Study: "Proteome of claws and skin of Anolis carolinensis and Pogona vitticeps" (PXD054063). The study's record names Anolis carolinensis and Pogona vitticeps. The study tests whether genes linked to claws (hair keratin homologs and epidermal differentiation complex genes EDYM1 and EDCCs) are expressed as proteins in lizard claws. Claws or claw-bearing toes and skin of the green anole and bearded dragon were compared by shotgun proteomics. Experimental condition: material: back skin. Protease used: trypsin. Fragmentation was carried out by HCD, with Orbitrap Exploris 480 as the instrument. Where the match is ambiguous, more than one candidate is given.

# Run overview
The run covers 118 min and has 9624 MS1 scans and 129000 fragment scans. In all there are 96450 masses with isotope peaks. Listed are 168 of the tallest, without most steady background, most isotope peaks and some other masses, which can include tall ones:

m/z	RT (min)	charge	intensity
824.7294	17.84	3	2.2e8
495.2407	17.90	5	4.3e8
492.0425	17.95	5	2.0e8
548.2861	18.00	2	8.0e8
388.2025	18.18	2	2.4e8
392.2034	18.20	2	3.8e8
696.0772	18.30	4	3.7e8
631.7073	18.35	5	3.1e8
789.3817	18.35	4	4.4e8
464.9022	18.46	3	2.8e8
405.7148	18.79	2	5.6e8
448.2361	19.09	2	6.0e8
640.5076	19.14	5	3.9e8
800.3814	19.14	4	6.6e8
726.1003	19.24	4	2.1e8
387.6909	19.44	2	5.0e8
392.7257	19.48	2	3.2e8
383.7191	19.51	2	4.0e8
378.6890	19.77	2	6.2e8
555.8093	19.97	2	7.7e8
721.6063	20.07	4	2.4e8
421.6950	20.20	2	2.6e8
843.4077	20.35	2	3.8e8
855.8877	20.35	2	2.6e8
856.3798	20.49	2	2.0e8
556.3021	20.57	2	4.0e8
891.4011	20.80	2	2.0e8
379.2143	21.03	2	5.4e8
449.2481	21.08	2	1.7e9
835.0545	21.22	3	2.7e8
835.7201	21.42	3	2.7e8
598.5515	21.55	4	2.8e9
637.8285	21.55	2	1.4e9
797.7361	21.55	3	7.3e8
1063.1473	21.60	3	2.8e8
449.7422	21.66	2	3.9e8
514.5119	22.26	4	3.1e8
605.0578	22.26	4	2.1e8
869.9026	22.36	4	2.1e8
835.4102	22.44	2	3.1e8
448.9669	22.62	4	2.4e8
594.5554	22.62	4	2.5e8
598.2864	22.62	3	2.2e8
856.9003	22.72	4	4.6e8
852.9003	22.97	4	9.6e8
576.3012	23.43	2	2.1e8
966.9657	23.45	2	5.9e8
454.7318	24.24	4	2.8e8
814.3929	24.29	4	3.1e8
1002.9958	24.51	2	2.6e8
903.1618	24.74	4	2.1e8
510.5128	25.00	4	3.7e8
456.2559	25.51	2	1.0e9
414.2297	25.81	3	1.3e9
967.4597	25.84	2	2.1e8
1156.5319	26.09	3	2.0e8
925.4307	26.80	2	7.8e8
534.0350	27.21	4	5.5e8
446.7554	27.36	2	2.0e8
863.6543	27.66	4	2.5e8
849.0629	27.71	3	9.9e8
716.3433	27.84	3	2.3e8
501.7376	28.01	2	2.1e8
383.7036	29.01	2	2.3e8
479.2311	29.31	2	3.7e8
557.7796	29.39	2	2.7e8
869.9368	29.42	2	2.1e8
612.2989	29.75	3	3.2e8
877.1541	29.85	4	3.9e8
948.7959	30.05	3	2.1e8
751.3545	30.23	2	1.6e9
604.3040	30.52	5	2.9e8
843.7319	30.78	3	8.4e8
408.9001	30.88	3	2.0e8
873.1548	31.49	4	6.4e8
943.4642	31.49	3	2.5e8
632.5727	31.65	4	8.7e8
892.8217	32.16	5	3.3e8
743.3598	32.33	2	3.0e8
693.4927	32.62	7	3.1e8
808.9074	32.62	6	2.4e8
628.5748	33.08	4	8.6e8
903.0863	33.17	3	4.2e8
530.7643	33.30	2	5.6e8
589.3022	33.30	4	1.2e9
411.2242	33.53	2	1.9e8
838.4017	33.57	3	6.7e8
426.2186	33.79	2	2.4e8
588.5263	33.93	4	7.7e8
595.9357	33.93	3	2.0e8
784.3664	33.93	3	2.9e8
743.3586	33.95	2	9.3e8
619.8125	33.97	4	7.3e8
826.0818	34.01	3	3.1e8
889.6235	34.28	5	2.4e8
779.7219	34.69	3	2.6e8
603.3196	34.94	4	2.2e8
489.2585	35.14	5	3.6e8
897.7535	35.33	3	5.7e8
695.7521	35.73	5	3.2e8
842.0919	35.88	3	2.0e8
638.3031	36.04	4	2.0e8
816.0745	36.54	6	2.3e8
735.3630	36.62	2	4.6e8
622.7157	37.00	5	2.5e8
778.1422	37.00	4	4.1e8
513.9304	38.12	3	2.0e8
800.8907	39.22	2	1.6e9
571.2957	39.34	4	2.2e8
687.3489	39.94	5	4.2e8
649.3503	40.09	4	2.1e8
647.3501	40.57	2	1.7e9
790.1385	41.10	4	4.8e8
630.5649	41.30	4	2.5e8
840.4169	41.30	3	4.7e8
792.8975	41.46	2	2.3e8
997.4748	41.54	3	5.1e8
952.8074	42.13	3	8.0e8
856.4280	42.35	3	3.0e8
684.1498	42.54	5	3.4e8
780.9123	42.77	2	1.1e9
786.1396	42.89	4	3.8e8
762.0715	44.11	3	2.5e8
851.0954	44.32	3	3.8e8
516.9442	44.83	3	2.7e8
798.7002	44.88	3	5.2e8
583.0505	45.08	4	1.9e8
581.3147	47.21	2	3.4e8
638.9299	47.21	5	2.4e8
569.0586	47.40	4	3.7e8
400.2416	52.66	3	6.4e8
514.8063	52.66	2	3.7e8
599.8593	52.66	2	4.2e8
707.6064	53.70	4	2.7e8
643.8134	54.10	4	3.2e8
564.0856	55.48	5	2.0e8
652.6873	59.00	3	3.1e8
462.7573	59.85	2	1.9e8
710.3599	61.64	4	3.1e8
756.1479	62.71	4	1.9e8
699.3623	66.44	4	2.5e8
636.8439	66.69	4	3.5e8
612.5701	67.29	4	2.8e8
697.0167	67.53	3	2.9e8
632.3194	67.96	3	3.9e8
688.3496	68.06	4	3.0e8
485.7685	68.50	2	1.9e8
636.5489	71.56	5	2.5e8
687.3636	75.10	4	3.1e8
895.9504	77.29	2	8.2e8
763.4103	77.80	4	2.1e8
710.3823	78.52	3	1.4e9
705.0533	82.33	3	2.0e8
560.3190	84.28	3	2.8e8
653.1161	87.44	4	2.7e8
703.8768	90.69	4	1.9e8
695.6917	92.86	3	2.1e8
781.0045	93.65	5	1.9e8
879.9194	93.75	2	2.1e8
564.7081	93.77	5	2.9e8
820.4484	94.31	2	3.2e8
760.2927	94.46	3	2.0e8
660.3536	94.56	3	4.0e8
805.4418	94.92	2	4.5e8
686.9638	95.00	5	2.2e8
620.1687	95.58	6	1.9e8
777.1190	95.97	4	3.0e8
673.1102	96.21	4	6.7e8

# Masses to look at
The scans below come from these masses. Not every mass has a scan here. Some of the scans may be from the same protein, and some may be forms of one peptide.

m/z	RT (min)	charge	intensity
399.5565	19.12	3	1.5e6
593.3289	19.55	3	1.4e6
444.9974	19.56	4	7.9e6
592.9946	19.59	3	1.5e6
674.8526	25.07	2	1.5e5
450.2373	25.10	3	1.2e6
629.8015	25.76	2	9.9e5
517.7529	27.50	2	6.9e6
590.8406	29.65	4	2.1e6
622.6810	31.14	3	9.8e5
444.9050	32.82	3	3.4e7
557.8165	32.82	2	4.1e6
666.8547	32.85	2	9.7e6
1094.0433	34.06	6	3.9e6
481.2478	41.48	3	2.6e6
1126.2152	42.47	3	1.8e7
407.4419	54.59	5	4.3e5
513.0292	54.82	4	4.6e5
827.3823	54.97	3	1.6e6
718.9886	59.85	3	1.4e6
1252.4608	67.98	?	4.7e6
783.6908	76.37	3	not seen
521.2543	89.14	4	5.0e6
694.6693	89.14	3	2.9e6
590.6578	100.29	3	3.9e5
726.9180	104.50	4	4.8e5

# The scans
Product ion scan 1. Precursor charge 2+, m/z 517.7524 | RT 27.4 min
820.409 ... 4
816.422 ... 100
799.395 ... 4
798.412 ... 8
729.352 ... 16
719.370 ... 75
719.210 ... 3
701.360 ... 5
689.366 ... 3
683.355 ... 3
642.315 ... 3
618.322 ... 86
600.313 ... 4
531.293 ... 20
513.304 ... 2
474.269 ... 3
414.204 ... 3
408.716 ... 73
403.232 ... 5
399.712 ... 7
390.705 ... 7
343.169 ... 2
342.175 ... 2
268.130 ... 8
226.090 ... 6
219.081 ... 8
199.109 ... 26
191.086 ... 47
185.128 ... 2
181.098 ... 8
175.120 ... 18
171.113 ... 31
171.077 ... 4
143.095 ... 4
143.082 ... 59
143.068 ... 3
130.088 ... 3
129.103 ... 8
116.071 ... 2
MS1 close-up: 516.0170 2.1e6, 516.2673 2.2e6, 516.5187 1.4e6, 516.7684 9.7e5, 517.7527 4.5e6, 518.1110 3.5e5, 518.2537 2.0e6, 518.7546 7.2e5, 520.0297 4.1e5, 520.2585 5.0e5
Ranking: {"SMPTSGAIDR": "confident, 99%"}
From: Phosphoglucomutase-1 (PGM1, A0A6J0URS5)
Ions assigned:
171.113  internal PT-CO
175.120  y1
181.098  internal PT-H2O
185.128  internal AI
191.086  a2
199.109  internal PT
219.081  b2
399.712  y8-H2O²⁺
403.232  y3
408.716  y8²⁺
474.269  y4
531.293  y5
600.313  y6-H2O
618.322  y6
701.360  y7-H2O
719.370  y7
798.412  y8-H2O
799.395  y8-NH3
816.422  y8

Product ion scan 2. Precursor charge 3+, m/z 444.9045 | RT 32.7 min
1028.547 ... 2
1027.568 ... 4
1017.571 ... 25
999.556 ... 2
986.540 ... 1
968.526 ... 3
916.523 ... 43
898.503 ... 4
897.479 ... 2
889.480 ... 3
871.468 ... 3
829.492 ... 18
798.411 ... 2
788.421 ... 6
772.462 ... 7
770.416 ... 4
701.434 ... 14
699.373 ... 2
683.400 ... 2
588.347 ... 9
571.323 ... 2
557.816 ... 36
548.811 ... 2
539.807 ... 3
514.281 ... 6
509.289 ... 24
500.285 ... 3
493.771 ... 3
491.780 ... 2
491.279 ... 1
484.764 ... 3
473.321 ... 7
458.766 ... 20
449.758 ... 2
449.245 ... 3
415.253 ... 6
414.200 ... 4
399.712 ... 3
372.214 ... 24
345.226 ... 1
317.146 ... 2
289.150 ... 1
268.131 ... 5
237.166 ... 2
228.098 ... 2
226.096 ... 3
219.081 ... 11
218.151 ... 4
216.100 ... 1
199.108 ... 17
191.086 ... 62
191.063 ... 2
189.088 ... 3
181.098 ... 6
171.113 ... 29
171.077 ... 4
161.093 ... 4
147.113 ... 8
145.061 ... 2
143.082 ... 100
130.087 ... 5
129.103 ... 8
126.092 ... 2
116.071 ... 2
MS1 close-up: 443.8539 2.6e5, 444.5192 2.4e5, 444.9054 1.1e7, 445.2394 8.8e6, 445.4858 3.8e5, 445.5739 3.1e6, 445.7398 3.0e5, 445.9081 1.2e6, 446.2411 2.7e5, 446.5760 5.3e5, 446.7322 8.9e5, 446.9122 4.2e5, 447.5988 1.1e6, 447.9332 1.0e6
Against scan 1, this peptide measures about 298.20 Da heavier. Shared peaks include scan 1's b2. Moved by the same mass: scan 1's y1 to 473.321 (y4 here), y3 to 701.434 (y6 here), y5 to 829.492 (y8 here), y6 to 916.523 (y9 here), y7 to 1017.571 (y10 here).
Ranking: {"SMPTSGAIDRVAK": "confident, 99%"}
From: Phosphoglucomutase-1 (PGM1, A0A6J0URS5)
Ions assigned:
129.103  y1-H2O
130.087  y1-NH3
145.061  internal SG
147.113  y1
161.093  internal TS-CO
171.077  internal TS-H2O
171.113  internal VA
181.098  internal PT-H2O
189.088  internal TS
191.086  a2
199.108  internal PT
216.100  internal SGA
218.151  y2
219.081  b2
237.166  y4²⁺
317.146  internal TSGA
372.214  y11³⁺
414.200  internal PTSGA
415.253  y8²⁺
449.758  y9-H2O²⁺
458.766  y9²⁺
473.321  y4
500.285  y10-H2O²⁺
509.289  y10²⁺
548.811  y11-H2O²⁺
557.816  y11²⁺
571.323  y5-NH3
588.347  y5
701.434  y6
829.492  y8
916.523  y9
999.556  y10-H2O
1017.571  y10

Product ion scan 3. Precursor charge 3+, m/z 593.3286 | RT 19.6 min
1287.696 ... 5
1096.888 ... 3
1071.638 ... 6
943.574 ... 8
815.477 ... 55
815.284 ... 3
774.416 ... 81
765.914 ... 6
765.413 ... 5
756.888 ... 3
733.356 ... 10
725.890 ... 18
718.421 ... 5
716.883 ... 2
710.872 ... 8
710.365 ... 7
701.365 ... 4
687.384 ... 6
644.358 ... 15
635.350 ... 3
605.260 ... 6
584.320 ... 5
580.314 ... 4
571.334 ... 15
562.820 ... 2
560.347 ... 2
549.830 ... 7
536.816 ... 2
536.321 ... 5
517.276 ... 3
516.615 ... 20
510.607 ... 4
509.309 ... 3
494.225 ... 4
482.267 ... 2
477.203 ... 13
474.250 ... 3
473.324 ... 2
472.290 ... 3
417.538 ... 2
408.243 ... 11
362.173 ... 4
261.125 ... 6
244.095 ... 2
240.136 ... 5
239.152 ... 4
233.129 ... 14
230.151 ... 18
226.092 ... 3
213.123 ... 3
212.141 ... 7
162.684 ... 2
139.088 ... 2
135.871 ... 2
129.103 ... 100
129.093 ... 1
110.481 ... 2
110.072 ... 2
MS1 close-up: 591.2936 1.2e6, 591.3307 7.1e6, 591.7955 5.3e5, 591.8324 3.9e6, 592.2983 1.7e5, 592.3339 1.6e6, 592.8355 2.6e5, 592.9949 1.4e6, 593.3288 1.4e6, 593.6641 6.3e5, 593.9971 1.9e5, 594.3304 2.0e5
Ranking: {"TKPYTDQKPGTSGLRK via the M+1 peak": "confident, 99%"}
From: Phosphoglucomutase-1 (PGM1, A0A6J0URS5)
Ions assigned:
129.103  y1-H2O
212.141  b2-H2O
213.123  b2-NH3
230.151  b2
233.129  internal PY-CO
244.095  internal DQ
261.125  internal PY
362.173  internal PYT
408.243  y8²⁺
472.290  y9²⁺
473.324  y4
477.203  internal PYTD
516.615  y14³⁺
536.321  y10²⁺
605.260  internal PYTDQ
635.350  y12-H2O²⁺
644.358  y12²⁺
716.883  y13-H2O²⁺
718.421  y7
725.890  y13²⁺
733.356  internal PYTDQK
765.413  y14-H2O²⁺
765.914  y14-H2O²⁺ 13C
774.416  y14²⁺
815.477  y8
943.574  y9
1071.638  y10

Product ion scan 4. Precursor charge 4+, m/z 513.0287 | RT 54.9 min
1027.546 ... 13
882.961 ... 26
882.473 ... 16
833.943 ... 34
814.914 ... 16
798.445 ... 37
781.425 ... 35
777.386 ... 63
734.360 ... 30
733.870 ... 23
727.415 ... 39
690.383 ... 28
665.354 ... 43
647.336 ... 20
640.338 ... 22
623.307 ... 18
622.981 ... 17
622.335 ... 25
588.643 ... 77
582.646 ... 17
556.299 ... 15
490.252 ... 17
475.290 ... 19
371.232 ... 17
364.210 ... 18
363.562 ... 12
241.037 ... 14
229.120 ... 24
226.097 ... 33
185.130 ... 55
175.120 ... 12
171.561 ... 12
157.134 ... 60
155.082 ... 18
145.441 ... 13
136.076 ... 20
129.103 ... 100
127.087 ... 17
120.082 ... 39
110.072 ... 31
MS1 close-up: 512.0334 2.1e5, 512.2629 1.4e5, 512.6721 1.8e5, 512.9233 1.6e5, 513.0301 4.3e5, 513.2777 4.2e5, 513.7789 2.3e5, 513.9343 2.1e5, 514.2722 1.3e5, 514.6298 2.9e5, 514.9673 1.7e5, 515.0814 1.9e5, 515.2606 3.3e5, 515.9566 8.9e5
Ranking: {"LATPLSHTVAELQRDNQR": "probable, 90%"}
From: Smoothelin-like protein 2 (SMTNL2, A0ABM5EMZ4)
Ions assigned:
110.072  imm. H
157.134  a2
175.120  y1
185.130  b2
556.299  y14³⁺
588.643  y15³⁺
622.335  y16³⁺
665.354  y11²⁺
733.870  y12²⁺
777.386  y13²⁺
833.943  y14²⁺
882.473  y15²⁺

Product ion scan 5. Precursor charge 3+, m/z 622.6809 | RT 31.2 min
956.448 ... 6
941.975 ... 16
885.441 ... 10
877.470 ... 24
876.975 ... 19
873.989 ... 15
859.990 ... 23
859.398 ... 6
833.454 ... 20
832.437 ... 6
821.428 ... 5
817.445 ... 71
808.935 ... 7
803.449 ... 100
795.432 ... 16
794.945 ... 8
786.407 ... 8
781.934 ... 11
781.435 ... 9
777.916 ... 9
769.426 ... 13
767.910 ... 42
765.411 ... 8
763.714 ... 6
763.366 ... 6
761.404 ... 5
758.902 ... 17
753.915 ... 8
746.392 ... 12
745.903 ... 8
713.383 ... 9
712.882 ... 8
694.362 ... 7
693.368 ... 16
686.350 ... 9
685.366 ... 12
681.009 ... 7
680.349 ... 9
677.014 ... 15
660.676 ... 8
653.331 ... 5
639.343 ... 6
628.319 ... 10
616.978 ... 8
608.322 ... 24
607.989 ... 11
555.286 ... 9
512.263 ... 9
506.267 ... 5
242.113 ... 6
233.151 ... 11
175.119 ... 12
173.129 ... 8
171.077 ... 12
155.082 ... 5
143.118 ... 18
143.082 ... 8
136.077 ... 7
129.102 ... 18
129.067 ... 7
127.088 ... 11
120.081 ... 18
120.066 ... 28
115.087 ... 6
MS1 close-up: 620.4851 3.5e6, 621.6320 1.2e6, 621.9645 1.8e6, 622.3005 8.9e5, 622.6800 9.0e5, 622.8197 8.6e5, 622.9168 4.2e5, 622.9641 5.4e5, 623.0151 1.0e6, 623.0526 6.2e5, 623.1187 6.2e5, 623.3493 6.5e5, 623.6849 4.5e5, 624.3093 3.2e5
Ranking: {"LSQLHERTGRTGPTVIT": "probable, 90%"}
From: Phosphoglucomutase-1 (PGM1, A0A6J0URS5)
Ions assigned:
120.066  y1
173.129  a2
233.151  y2
712.882  y13²⁺
713.383  y13²⁺ 13C
758.902  b14-H2O²⁺
767.910  b14²⁺
769.426  y14²⁺
808.935  b15-NH3²⁺
817.445  b15²⁺
833.454  y15²⁺
873.989  b16²⁺
876.975  y16²⁺
877.470  y16²⁺ 13C

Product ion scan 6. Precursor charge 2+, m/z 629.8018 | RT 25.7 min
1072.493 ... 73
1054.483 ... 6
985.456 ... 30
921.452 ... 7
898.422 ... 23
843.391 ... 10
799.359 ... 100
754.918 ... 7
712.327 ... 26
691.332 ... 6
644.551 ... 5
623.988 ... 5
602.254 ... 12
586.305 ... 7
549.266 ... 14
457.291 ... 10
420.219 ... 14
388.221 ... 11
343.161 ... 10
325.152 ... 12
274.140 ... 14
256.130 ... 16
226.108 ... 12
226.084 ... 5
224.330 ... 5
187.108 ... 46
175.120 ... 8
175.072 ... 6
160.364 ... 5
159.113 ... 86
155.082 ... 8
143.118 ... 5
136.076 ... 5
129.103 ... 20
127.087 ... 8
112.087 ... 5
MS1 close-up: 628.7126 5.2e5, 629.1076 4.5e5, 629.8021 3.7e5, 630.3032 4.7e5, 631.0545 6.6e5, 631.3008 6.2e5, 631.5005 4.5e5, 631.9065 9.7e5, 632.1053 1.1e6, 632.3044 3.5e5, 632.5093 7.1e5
Ranking: {"SVSSVSYESASR": "confident, 99%"}
From: Smoothelin-like protein 2 (SMTNL2, A0ABM5EMZ4)
Ions assigned:
112.087  imm. R-NH3
136.076  imm. Y
159.113  a2
175.072  internal SS
175.120  y1
187.108  b2
256.130  b3-H2O
274.140  b3
343.161  b4-H2O
420.219  y4
549.266  y5
712.327  y6
799.359  y7
898.422  y8
985.456  y9
1054.483  y10-H2O
1072.493  y10

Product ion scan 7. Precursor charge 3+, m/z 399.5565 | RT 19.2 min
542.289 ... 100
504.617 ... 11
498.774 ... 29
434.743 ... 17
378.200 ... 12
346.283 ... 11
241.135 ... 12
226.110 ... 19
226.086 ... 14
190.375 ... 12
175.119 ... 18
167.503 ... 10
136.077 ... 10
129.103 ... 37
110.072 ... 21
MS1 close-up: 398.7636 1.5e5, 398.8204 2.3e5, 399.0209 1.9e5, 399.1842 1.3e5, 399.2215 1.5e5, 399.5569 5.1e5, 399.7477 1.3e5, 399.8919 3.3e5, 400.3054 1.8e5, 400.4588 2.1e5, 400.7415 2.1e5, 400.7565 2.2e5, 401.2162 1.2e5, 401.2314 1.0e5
Relative to scan 5, this peptide measures about 669.37 Da lighter. Moved by the same mass, divided by the ion's charge: that scan's y13²⁺ to 378.200 (y6²⁺ here), y14²⁺ to 434.743 (y7²⁺ here), y15²⁺ to 498.774 (y8²⁺ here), y16²⁺ to 542.289 (y9²⁺ here).
Ranking: {"LSQLHERTGR": "probable, 95%"}
From: Phosphoglucomutase-1 (PGM1, A0A6J0URS5)
Ions assigned:
110.072  imm. H
175.119  y1
378.200  y6²⁺
434.743  y7²⁺
498.774  y8²⁺
542.289  y9²⁺

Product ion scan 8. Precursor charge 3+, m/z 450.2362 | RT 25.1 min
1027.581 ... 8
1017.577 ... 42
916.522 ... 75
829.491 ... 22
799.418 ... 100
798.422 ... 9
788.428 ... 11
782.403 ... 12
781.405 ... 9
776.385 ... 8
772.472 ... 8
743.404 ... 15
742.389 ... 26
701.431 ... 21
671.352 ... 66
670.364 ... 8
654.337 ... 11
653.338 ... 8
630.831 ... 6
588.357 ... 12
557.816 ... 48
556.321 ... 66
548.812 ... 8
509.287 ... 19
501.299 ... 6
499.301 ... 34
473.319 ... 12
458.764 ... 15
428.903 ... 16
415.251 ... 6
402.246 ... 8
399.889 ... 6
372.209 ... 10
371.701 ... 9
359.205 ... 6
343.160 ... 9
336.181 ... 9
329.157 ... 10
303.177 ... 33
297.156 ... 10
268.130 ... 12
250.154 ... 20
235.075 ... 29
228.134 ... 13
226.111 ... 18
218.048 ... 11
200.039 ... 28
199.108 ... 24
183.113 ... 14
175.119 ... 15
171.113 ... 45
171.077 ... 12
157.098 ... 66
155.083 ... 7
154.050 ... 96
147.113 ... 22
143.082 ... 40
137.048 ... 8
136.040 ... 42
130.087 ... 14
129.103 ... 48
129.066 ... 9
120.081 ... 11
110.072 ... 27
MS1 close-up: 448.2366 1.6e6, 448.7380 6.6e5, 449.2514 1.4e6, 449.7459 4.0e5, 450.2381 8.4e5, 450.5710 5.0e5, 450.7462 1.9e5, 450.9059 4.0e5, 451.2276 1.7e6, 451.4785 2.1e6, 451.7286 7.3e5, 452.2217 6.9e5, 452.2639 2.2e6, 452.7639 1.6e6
Compared with scan 2, the neutral mass is about 16.00 Da heavier. The peaks in common include scan 2's y6, y8, y8²⁺, y9, y9²⁺, y10, y10²⁺ and y11²⁺. Shifted by that mass: that scan's b2 to 235.075.
Ranking: {"SM[+15.9949]PTSGAIDRVAK": "confident, 99%"}
From: Phosphoglucomutase-1 (PGM1, A0A6J0URS5)
Ions assigned:
129.103  y1-H2O
130.087  y1-NH3
147.113  y1
171.077  b2-CH4SO
235.075  b2
268.130  b3-CH4SO
343.160  internal PTSG
415.251  y8²⁺
428.903  p-CH4SO³⁺
458.764  y9²⁺
473.319  y4
509.287  y10²⁺
548.812  y11-H2O²⁺
557.816  y11²⁺
701.431  y6
772.472  y7
829.491  y8
916.522  y9
1017.577  y10
Probable co-eluting peptide: VGANGPVGAR, 2+, precursor 449.25. Ions: b2 157.098, y1 175.119, b3 228.134, y3 303.177, y4 402.246, y5 499.301, y6 556.321, y7 670.364, y9 798.422

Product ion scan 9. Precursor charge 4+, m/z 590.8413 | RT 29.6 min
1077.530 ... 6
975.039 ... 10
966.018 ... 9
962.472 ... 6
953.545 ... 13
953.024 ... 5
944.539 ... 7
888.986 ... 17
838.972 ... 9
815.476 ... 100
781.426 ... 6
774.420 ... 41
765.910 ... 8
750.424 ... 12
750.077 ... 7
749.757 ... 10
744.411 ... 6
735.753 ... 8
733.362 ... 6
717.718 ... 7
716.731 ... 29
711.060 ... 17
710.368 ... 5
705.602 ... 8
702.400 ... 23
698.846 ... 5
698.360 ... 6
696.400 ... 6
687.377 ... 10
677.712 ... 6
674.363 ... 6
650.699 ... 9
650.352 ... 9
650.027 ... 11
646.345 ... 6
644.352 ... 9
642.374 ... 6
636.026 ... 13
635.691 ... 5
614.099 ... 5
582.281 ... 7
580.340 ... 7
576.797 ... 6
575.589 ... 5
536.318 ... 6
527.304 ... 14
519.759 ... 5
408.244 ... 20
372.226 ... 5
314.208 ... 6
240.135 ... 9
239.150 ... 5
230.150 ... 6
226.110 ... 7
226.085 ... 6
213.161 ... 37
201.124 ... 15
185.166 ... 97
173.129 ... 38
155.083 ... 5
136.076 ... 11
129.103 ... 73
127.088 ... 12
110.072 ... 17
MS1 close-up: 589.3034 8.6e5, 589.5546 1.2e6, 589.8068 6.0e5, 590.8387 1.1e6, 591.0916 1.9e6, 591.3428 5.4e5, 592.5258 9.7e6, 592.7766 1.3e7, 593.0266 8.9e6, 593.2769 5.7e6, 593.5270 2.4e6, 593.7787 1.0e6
Ranking: {"IVTVK[+43.0058]TKPYTDQKPGTSGLRK": "unlikely, 35%"}
From: Phosphoglucomutase-1 (PGM1, A0A6J0URS5), if the peptide is right
Ions assigned:
127.088  internal PG-CO
129.103  y1-H2O
136.076  imm. Y
155.083  internal PG
173.129  internal VT-CO
185.166  a2
201.124  internal VT
213.161  b2
230.150  internal TK
314.208  b3
372.226  internal TVK[+43.0058]
408.244  y8²⁺
536.318  y10²⁺
644.352  y12²⁺
650.027  y17³⁺
716.731  y19³⁺
749.757  y20³⁺
774.420  y14²⁺
815.476  y8
888.986  y16²⁺
966.018  y17-NH3²⁺

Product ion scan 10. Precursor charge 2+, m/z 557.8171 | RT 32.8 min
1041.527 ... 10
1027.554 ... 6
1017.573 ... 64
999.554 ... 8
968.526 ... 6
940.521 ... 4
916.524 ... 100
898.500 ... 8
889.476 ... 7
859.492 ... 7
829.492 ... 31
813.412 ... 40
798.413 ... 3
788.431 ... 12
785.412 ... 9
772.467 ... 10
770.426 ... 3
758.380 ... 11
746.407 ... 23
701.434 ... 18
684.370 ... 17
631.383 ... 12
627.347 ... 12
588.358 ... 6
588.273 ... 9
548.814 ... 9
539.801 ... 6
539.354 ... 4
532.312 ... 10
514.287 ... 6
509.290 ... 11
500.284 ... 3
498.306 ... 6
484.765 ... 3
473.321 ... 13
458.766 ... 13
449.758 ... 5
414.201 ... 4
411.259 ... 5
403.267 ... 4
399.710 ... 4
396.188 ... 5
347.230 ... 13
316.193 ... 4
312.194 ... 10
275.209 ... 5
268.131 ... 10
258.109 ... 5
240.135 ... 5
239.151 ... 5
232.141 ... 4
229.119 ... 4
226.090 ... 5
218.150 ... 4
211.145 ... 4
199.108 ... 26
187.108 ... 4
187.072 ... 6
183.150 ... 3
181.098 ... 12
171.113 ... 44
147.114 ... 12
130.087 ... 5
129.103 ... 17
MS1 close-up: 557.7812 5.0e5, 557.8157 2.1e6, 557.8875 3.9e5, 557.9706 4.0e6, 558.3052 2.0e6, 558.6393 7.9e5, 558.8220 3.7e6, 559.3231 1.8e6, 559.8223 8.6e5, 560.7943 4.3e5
Compared with scan 2, this peptide measures about 218.07 Da lighter. The two peak together, so the shorter may have broken off the longer in the ion source. Recurring here: scan 2's y2, y4, y6, y8, y9, y9²⁺, y10 and y10²⁺.
Ranking: {"PTSGAIDRVAK": "confident, 99%"}
From: Phosphoglucomutase-1 (PGM1, A0A6J0URS5)
Ions assigned:
129.103  y1-H2O
130.087  y1-NH3
147.114  y1
171.113  a2
181.098  b2-H2O
199.108  b2
218.150  y2
229.119  internal ID
268.131  b3-H2O
396.188  b5-H2O
399.710  b8²⁺
414.201  b5
449.758  y9-H2O²⁺
458.766  y9²⁺
473.321  y4
484.765  b10²⁺
500.284  y10-H2O²⁺
509.290  y10²⁺
548.814  p-H2O²⁺
701.434  y6
772.467  y7
798.413  b8
829.492  y8
916.524  y9
940.521  a10
968.526  b10
999.554  y10-H2O
1017.573  y10

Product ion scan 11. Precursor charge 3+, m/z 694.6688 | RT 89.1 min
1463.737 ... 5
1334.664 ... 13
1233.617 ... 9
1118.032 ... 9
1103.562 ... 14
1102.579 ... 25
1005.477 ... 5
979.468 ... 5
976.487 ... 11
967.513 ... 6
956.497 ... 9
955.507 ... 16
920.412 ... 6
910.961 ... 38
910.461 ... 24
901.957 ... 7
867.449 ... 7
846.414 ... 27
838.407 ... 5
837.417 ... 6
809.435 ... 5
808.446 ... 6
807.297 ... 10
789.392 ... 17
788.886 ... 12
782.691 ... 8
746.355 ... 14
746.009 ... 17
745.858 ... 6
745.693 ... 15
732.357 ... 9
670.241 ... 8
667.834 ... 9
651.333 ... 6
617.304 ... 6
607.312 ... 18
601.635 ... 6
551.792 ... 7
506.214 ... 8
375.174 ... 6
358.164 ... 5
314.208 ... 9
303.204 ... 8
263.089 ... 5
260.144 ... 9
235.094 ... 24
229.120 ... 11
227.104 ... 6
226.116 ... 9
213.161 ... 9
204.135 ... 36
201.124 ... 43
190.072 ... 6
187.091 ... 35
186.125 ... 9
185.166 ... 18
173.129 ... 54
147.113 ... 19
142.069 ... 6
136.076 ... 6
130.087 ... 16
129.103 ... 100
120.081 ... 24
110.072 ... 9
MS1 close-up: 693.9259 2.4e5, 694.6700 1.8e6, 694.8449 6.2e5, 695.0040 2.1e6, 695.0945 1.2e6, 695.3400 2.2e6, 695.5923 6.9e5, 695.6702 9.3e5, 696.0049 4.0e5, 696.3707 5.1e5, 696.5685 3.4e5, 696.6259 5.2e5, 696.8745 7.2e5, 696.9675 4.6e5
Ranking: {"MMKDLETMFFDRSFVGK": "confident, 99%"}
From: Phosphoglucomutase-1 (PGM1, A0A6J0URS5)
Ions assigned:
120.081  imm. F
129.103  y1-H2O
130.087  y1-NH3
147.113  y1
186.125  y2-H2O
187.091  b3-H2O²⁺
204.135  y2
235.094  a2
263.089  b2
303.204  y3
358.164  internal DLE
375.174  internal MKD
506.214  b4
551.792  y9²⁺
607.312  y15³⁺
617.304  y10²⁺
667.834  y11²⁺
732.357  y12²⁺
808.446  y7
837.417  y14-H2O²⁺
846.414  y14²⁺
901.957  y15-NH3²⁺
910.461  y15²⁺
910.961  y15²⁺ 13C
955.507  y8
1102.579  y9
1233.617  y10
1334.664  y11

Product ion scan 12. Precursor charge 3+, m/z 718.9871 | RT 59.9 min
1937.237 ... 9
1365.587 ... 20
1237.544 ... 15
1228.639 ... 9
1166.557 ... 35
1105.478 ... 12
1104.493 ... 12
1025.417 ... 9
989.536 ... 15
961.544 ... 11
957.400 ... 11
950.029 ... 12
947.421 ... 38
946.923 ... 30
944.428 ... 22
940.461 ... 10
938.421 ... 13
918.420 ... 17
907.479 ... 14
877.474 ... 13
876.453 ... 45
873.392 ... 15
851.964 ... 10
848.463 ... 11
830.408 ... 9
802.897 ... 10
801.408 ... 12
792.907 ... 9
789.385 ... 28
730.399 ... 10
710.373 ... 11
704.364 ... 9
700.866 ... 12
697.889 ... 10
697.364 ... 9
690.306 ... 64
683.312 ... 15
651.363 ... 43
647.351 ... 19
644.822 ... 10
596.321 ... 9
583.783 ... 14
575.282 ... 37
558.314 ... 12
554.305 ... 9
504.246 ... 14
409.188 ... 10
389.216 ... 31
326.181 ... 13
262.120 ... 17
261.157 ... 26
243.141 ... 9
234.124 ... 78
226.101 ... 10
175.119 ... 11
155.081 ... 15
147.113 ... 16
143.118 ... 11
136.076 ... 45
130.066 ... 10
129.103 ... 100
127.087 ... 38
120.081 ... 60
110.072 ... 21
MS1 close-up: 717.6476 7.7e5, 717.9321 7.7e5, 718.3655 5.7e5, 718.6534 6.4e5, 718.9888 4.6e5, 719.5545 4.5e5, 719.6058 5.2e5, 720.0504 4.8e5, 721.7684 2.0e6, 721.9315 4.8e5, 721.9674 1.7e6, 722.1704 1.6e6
Ranking: {"NFFTRYDYEEVDADGANK via the M+1 peak": "confident, 99%"}
From: Phosphoglucomutase-1 (PGM1, A0A6J0URS5)
Ions assigned:
120.081  imm. F
129.103  y1-H2O
136.076  imm. Y
147.113  y1
234.124  a2
261.157  y2
262.120  b2
389.216  y4
409.188  b3
504.246  y5
575.282  y6
690.306  y7
789.385  y8
873.392  y15²⁺
918.420  y9
938.421  y16-NH3²⁺
944.428  b7
946.923  y16²⁺
947.421  y16²⁺ 13C
1365.587  b10

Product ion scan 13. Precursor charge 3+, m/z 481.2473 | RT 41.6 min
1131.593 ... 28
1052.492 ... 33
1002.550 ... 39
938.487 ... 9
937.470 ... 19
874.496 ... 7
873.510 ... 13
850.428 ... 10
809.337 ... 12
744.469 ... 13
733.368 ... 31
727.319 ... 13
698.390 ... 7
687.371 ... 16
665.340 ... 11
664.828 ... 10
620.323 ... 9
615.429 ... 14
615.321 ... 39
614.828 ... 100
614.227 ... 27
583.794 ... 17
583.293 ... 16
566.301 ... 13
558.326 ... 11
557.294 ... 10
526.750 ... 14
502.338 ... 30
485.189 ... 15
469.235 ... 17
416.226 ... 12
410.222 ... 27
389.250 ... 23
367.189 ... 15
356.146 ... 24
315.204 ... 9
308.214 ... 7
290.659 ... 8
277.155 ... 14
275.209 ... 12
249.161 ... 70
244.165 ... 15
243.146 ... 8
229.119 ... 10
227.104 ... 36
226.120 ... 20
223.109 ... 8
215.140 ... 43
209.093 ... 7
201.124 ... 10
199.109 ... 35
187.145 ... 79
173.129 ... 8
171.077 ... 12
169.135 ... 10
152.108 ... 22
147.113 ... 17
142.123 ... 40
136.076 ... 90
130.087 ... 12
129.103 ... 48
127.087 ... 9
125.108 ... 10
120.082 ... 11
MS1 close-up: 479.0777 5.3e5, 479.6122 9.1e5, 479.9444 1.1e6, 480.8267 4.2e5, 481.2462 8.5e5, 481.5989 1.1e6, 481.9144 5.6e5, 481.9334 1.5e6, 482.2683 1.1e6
Ranking: {"LYIDSYEKDAPK": "confident, 99%"}
From: Phosphoglucomutase-1 (PGM1, A0A6J0URS5)
Ions assigned:
129.103  y1-H2O
130.087  y1-NH3
136.076  imm. Y
147.113  y1
244.165  y2
249.161  a2
277.155  b2
315.204  y3
469.235  y8²⁺
526.750  y9²⁺
558.326  y5
583.293  y10²⁺
583.794  y10²⁺ 13C
664.828  y11²⁺
687.371  y6
850.428  y7
937.470  y8
1052.492  y9

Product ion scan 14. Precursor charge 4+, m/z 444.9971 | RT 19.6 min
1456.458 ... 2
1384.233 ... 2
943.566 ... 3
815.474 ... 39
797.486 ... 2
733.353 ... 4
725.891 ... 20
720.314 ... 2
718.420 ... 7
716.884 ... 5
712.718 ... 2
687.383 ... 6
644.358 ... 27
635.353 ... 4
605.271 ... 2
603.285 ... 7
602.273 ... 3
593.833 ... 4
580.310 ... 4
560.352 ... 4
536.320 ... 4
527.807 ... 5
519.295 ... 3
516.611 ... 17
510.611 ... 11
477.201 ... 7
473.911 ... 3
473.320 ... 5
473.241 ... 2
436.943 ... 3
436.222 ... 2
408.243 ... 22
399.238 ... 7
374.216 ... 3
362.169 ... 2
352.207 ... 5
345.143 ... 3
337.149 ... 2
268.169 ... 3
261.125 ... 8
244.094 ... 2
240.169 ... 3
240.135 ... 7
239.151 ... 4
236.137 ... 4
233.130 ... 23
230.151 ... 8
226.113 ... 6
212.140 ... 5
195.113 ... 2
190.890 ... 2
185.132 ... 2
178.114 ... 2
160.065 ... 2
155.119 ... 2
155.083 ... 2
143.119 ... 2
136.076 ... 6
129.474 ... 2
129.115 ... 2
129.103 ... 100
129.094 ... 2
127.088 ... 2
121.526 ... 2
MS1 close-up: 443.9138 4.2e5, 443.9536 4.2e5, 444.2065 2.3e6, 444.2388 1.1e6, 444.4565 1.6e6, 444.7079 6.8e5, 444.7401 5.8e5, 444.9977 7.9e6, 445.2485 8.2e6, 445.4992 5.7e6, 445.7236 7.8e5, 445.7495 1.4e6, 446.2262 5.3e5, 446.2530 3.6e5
Ranking: {"TKPYTDQKPGTSGLRK": "confident, 99%"}
From: Phosphoglucomutase-1 (PGM1, A0A6J0URS5)
Ions assigned:
127.088  internal PG-CO
129.103  y1-H2O
129.115  imm. R
136.076  imm. Y
155.083  internal PG
212.140  b2-H2O
230.151  b2
233.130  internal PY-CO
244.094  internal DQ
261.125  internal PY
345.143  internal TDQ
362.169  internal PYT
399.238  y8-H2O²⁺
408.243  y8²⁺
473.241  b4-NH3
473.320  y4
477.201  internal PYTD
516.611  y14³⁺
527.807  y10-NH3²⁺
536.320  y10²⁺
560.352  y5
593.833  y11²⁺
635.353  y12-H2O²⁺
644.358  y12²⁺
716.884  y13-H2O²⁺
718.420  y7
725.891  y13²⁺
733.353  internal PYTDQK
815.474  y8
943.566  y9

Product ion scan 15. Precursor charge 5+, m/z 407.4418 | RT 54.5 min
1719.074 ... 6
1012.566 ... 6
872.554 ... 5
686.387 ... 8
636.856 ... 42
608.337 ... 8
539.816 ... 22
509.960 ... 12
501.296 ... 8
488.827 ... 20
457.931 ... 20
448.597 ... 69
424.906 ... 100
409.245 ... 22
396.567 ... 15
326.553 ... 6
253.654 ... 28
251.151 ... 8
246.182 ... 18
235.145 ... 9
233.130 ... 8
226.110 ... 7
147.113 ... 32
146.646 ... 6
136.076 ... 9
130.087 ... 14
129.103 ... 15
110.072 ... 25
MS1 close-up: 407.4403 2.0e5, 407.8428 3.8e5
Ranking: {"HLKIRIDAMHGVVGPYVK": "probable, 90%"}
From: Phosphoglucomutase-1 (PGM1, A0A6J0URS5)
Ions assigned:
110.072  imm. H
129.103  y1-H2O
130.087  y1-NH3
136.076  imm. Y
147.113  y1
246.182  y2
251.151  b2
253.654  y4²⁺
409.245  y3
424.906  b11³⁺
457.931  b12³⁺
509.960  b14³⁺
539.816  b9²⁺
608.337  b10²⁺
636.856  b11²⁺
686.387  b12²⁺

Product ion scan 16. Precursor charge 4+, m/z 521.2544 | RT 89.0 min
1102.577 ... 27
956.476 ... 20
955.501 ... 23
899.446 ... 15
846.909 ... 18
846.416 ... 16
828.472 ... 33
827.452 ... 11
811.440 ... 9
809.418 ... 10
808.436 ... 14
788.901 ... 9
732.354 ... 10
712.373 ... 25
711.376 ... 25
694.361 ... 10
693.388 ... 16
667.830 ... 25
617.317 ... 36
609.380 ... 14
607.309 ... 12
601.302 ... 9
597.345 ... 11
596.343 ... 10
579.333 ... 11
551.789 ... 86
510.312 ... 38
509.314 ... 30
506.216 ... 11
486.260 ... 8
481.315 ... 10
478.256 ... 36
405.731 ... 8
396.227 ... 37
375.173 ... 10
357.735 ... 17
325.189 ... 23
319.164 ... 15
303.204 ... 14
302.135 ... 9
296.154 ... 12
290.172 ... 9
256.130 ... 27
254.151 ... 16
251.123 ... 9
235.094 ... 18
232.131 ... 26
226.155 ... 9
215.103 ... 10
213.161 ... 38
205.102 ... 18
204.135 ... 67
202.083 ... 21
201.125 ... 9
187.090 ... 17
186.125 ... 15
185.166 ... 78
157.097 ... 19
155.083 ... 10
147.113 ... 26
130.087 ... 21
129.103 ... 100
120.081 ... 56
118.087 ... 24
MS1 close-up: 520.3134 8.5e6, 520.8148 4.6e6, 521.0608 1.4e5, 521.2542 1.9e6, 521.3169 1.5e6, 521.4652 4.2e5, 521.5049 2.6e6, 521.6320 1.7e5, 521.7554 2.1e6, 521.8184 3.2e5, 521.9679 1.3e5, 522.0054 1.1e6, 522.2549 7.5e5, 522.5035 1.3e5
Same neutral mass as scan 11, at another charge and at about the same time. The peaks in common include that scan's y8, y9, y9²⁺, y10²⁺, y11²⁺, y12²⁺, y14²⁺ and y15³⁺.
Ranking: {"MMKDLETMFFDRSFVGK": "confident, 99%"}
From: Phosphoglucomutase-1 (PGM1, A0A6J0URS5)
Ions assigned:
120.081  imm. F
129.103  y1-H2O
130.087  y1-NH3
147.113  y1
186.125  y2-H2O
187.090  b3-H2O²⁺
204.135  y2
235.094  a2
303.204  y3
375.173  internal MKD
478.256  y8²⁺
486.260  internal KDLE
506.216  b4
551.789  y9²⁺
607.309  y15³⁺
617.317  y10²⁺
667.830  y11²⁺
732.354  y12²⁺
788.901  y13²⁺
808.436  y7
846.416  y14²⁺
955.501  y8
1102.577  y9

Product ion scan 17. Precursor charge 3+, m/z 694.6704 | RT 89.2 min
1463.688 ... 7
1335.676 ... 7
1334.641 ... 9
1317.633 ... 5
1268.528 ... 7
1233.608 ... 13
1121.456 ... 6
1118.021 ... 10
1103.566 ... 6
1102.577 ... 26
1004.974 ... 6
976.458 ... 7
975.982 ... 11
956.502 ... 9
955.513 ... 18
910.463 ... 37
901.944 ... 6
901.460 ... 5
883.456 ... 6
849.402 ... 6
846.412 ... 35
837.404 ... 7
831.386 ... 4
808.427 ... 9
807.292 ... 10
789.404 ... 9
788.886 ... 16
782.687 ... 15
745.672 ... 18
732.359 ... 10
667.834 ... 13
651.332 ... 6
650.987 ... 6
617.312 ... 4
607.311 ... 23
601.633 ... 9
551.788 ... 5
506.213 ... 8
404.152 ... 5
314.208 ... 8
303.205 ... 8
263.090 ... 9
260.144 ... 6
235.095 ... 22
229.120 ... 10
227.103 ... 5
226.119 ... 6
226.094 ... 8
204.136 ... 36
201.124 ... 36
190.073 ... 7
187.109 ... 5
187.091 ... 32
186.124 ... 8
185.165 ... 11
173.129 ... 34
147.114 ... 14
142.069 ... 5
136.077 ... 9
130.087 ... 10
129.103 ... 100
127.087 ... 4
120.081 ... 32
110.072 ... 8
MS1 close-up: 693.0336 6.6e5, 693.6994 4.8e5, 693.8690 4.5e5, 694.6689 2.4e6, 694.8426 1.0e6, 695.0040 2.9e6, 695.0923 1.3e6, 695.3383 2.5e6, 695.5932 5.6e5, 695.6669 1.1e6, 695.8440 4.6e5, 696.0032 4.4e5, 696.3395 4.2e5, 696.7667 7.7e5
Same neutral mass as scan 16, in a different charge state and at about the same time. Shared peaks include scan 16's y8, y9, y9²⁺, y10²⁺, y11²⁺, y12²⁺, y14²⁺ and y15³⁺.
Ranking: {"MMKDLETMFFDRSFVGK": "confident, 99%"}
From: Phosphoglucomutase-1 (PGM1, A0A6J0URS5)
Ions assigned:
120.081  imm. F
129.103  y1-H2O
130.087  y1-NH3
147.114  y1
186.124  y2-H2O
187.091  b3-H2O²⁺
187.109  y2-NH3
201.124  internal DL-CO
204.136  y2
229.120  internal DL
235.095  a2
260.144  internal MK
263.090  b2
303.205  y3
506.213  b4
551.788  y9²⁺
607.311  y15³⁺
617.312  y10²⁺
650.987  y16³⁺
667.834  y11²⁺
732.359  y12²⁺
808.427  y7
831.386  b7-H2O
837.404  y14-H2O²⁺
846.412  y14²⁺
849.402  b7
901.460  y15-H2O²⁺
901.944  y15-NH3²⁺
910.463  y15²⁺
955.513  y8
975.982  y16²⁺
1102.577  y9
1233.608  y10
1317.633  y11-NH3

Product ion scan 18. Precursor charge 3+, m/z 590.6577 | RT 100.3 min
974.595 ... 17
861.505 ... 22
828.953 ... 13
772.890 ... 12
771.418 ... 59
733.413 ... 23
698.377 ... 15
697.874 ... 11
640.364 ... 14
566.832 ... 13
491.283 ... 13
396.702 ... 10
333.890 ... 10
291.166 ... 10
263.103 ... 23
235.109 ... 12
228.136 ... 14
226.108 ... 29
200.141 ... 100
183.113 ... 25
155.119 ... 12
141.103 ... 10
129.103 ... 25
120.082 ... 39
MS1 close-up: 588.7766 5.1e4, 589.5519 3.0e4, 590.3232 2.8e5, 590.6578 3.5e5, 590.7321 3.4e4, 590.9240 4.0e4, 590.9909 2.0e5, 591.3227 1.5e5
Ranking: {"NIFDFSALKELLSGSK via the M+1 peak": "confident, 99%"}
From: Phosphoglucomutase-1 (PGM1, A0A6J0URS5)
Ions assigned:
120.082  imm. F
129.103  y1-H2O
200.141  a2
228.136  b2
235.109  internal FS
263.103  internal FD
291.166  y3
491.283  y5
566.832  y11²⁺
640.364  y12²⁺
697.874  y13²⁺
698.377  y13²⁺ 13C
733.413  y7
771.418  y14²⁺
861.505  y8
974.595  y9

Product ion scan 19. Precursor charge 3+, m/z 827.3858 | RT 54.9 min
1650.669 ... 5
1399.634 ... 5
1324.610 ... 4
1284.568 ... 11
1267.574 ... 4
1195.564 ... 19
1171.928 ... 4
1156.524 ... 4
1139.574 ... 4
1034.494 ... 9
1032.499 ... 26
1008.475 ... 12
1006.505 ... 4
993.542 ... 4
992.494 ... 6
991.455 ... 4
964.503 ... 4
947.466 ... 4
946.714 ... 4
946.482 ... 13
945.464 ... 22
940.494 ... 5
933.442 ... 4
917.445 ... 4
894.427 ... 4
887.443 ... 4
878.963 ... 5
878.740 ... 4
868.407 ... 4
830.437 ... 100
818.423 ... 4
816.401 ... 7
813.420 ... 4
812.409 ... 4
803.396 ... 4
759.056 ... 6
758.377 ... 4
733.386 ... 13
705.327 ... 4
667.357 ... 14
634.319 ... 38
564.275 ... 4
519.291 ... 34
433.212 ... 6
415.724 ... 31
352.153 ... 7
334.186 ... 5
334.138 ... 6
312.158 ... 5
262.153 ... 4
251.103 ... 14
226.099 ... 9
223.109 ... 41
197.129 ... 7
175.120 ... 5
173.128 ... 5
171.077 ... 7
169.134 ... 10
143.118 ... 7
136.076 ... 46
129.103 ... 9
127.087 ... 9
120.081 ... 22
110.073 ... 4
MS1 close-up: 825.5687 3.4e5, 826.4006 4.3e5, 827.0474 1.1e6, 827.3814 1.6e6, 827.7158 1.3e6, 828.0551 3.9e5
Ranking: {"SYTVEKADNFEYSDPVDGSISR via the M+1 peak": "confident, 99%"}
From: Phosphoglucomutase-1 (PGM1, A0A6J0URS5)
Ions assigned:
120.081  imm. F
136.076  imm. Y
169.134  internal PV-CO
175.120  y1
197.129  internal PV
223.109  a2
251.103  b2
262.153  y2
312.158  internal DPV
334.138  b3-H2O
352.153  b3
415.724  y8²⁺
433.212  b4-H2O
519.291  y5
634.319  y6
733.386  y7
813.420  y8-NH3
830.437  y8
894.427  b8
945.464  y9
991.455  b9-NH3
1008.475  b9
1032.499  y10
1195.564  y11
1284.568  b11
1324.610  y12

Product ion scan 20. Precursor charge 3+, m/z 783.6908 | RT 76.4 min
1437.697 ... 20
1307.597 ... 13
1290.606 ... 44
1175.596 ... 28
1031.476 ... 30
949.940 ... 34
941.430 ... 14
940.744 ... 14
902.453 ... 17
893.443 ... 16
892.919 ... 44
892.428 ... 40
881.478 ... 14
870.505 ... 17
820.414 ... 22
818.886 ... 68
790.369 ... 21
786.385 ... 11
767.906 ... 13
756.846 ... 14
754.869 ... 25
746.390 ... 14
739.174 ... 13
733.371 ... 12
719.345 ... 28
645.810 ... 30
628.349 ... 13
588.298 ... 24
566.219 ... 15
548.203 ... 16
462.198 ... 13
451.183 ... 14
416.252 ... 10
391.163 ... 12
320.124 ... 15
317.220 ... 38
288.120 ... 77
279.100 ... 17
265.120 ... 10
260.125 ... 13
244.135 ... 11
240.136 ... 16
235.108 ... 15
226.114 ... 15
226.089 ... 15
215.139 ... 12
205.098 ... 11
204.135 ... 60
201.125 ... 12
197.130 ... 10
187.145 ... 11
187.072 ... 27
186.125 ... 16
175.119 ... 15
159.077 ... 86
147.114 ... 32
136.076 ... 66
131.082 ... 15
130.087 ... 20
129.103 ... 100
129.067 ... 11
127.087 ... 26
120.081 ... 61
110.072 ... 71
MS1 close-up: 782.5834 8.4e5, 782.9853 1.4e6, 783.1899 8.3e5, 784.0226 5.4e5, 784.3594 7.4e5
Ranking: {"TGEYDFGAAFDGDGDRNMILGK": "confident, 99%"}
From: Phosphoglucomutase-1 (PGM1, A0A6J0URS5)
Ions assigned:
120.081  imm. F
129.067  internal GA
129.103  y1-H2O
130.087  y1-NH3
131.082  a2
136.076  imm. Y
147.114  y1
159.077  b2
186.125  y2-H2O
187.072  internal GE
204.135  y2
205.098  internal FG
260.125  a3
279.100  internal YD
288.120  b3
317.220  y3
320.124  internal DFG
391.163  internal DFGA
416.252  y7²⁺
451.183  b4
548.203  b5-H2O
566.219  b5
588.298  y11²⁺
645.810  y12²⁺
719.345  y13²⁺
754.869  y14²⁺
818.886  y16²⁺
892.428  y17²⁺
941.430  y18-NH3²⁺
949.940  y18²⁺
1031.476  y19²⁺
1175.596  y11
1290.606  y12
1437.697  y13

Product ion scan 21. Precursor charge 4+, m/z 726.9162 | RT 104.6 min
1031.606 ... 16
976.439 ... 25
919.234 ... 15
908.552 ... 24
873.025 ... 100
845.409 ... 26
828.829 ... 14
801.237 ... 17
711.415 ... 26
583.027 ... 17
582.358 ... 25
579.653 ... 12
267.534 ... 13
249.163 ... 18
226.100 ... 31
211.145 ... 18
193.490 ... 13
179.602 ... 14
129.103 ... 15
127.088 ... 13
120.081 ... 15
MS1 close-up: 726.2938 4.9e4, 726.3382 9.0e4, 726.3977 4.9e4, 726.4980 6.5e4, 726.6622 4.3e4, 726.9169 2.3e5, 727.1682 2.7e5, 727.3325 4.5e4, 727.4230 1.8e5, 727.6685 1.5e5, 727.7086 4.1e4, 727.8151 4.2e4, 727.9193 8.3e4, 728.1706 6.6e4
Ranking: {"IYEDPQVMLAPLINIALKLSQLHER": "possible, 60%"}
From: Phosphoglucomutase-1 (PGM1, A0A6J0URS5), if the peptide is right
Ions assigned:
211.145  internal PL
249.163  a2
582.358  y15³⁺
711.415  y12²⁺
845.409  b7
873.025  y15²⁺
908.552  y16²⁺
976.439  b8

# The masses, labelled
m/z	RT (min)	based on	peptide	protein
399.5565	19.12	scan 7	LSQLHERTGR	PGM1
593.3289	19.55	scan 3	TKPYTDQKPGTSGLRK via the M+1 peak	PGM1
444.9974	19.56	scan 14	TKPYTDQKPGTSGLRK	PGM1
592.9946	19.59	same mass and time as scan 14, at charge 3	TKPYTDQKPGTSGLRK	PGM1
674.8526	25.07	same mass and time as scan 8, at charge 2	SM[+15.9949]PTSGAIDRVAK	PGM1
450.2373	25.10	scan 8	SM[+15.9949]PTSGAIDRVAK	PGM1
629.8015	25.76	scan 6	SVSSVSYESASR	SMTNL2
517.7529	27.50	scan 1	SMPTSGAIDR	PGM1
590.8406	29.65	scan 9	IVTVK[+43.0058]TKPYTDQKPGTSGLRK (only a guess)	PGM1, if the peptide is right
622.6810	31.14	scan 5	LSQLHERTGRTGPTVIT	PGM1
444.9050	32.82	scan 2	SMPTSGAIDRVAK	PGM1
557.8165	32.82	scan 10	PTSGAIDRVAK	PGM1
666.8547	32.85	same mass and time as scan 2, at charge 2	SMPTSGAIDRVAK	PGM1
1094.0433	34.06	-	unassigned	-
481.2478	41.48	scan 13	LYIDSYEKDAPK	PGM1
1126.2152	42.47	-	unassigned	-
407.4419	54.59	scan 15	HLKIRIDAMHGVVGPYVK	PGM1
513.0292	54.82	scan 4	LATPLSHTVAELQRDNQR	SMTNL2
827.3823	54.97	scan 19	SYTVEKADNFEYSDPVDGSISR via the M+1 peak	PGM1
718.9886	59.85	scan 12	NFFTRYDYEEVDADGANK via the M+1 peak	PGM1
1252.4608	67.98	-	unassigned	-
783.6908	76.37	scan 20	TGEYDFGAAFDGDGDRNMILGK	PGM1
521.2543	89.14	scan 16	MMKDLETMFFDRSFVGK	PGM1
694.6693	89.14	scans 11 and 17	MMKDLETMFFDRSFVGK	PGM1
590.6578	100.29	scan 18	NIFDFSALKELLSGSK via the M+1 peak	PGM1
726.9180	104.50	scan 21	IYEDPQVMLAPLINIALKLSQLHER (uncertain)	PGM1, if the peptide is right

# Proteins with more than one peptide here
- Scans 1, 2, 3, 5, 7, 8, 10, 11, 12, 13, 14, 15, 16, 17, 18, 19 and 20: 13 peptides of Phosphoglucomutase-1 (PGM1, A0A6J0URS5). These scans cover residues 9-24, 201-234, 278-299, 334-346, 423-457, 465-486, 516-527 and 546-562 of its 562 residues. Scans 9 and 21 may belong here too.
- Scans 4 and 6: 2 peptides of Smoothelin-like protein 2 (SMTNL2, A0ABM5EMZ4). These scans cover residues 65-82 and 284-295 of its 479 residues.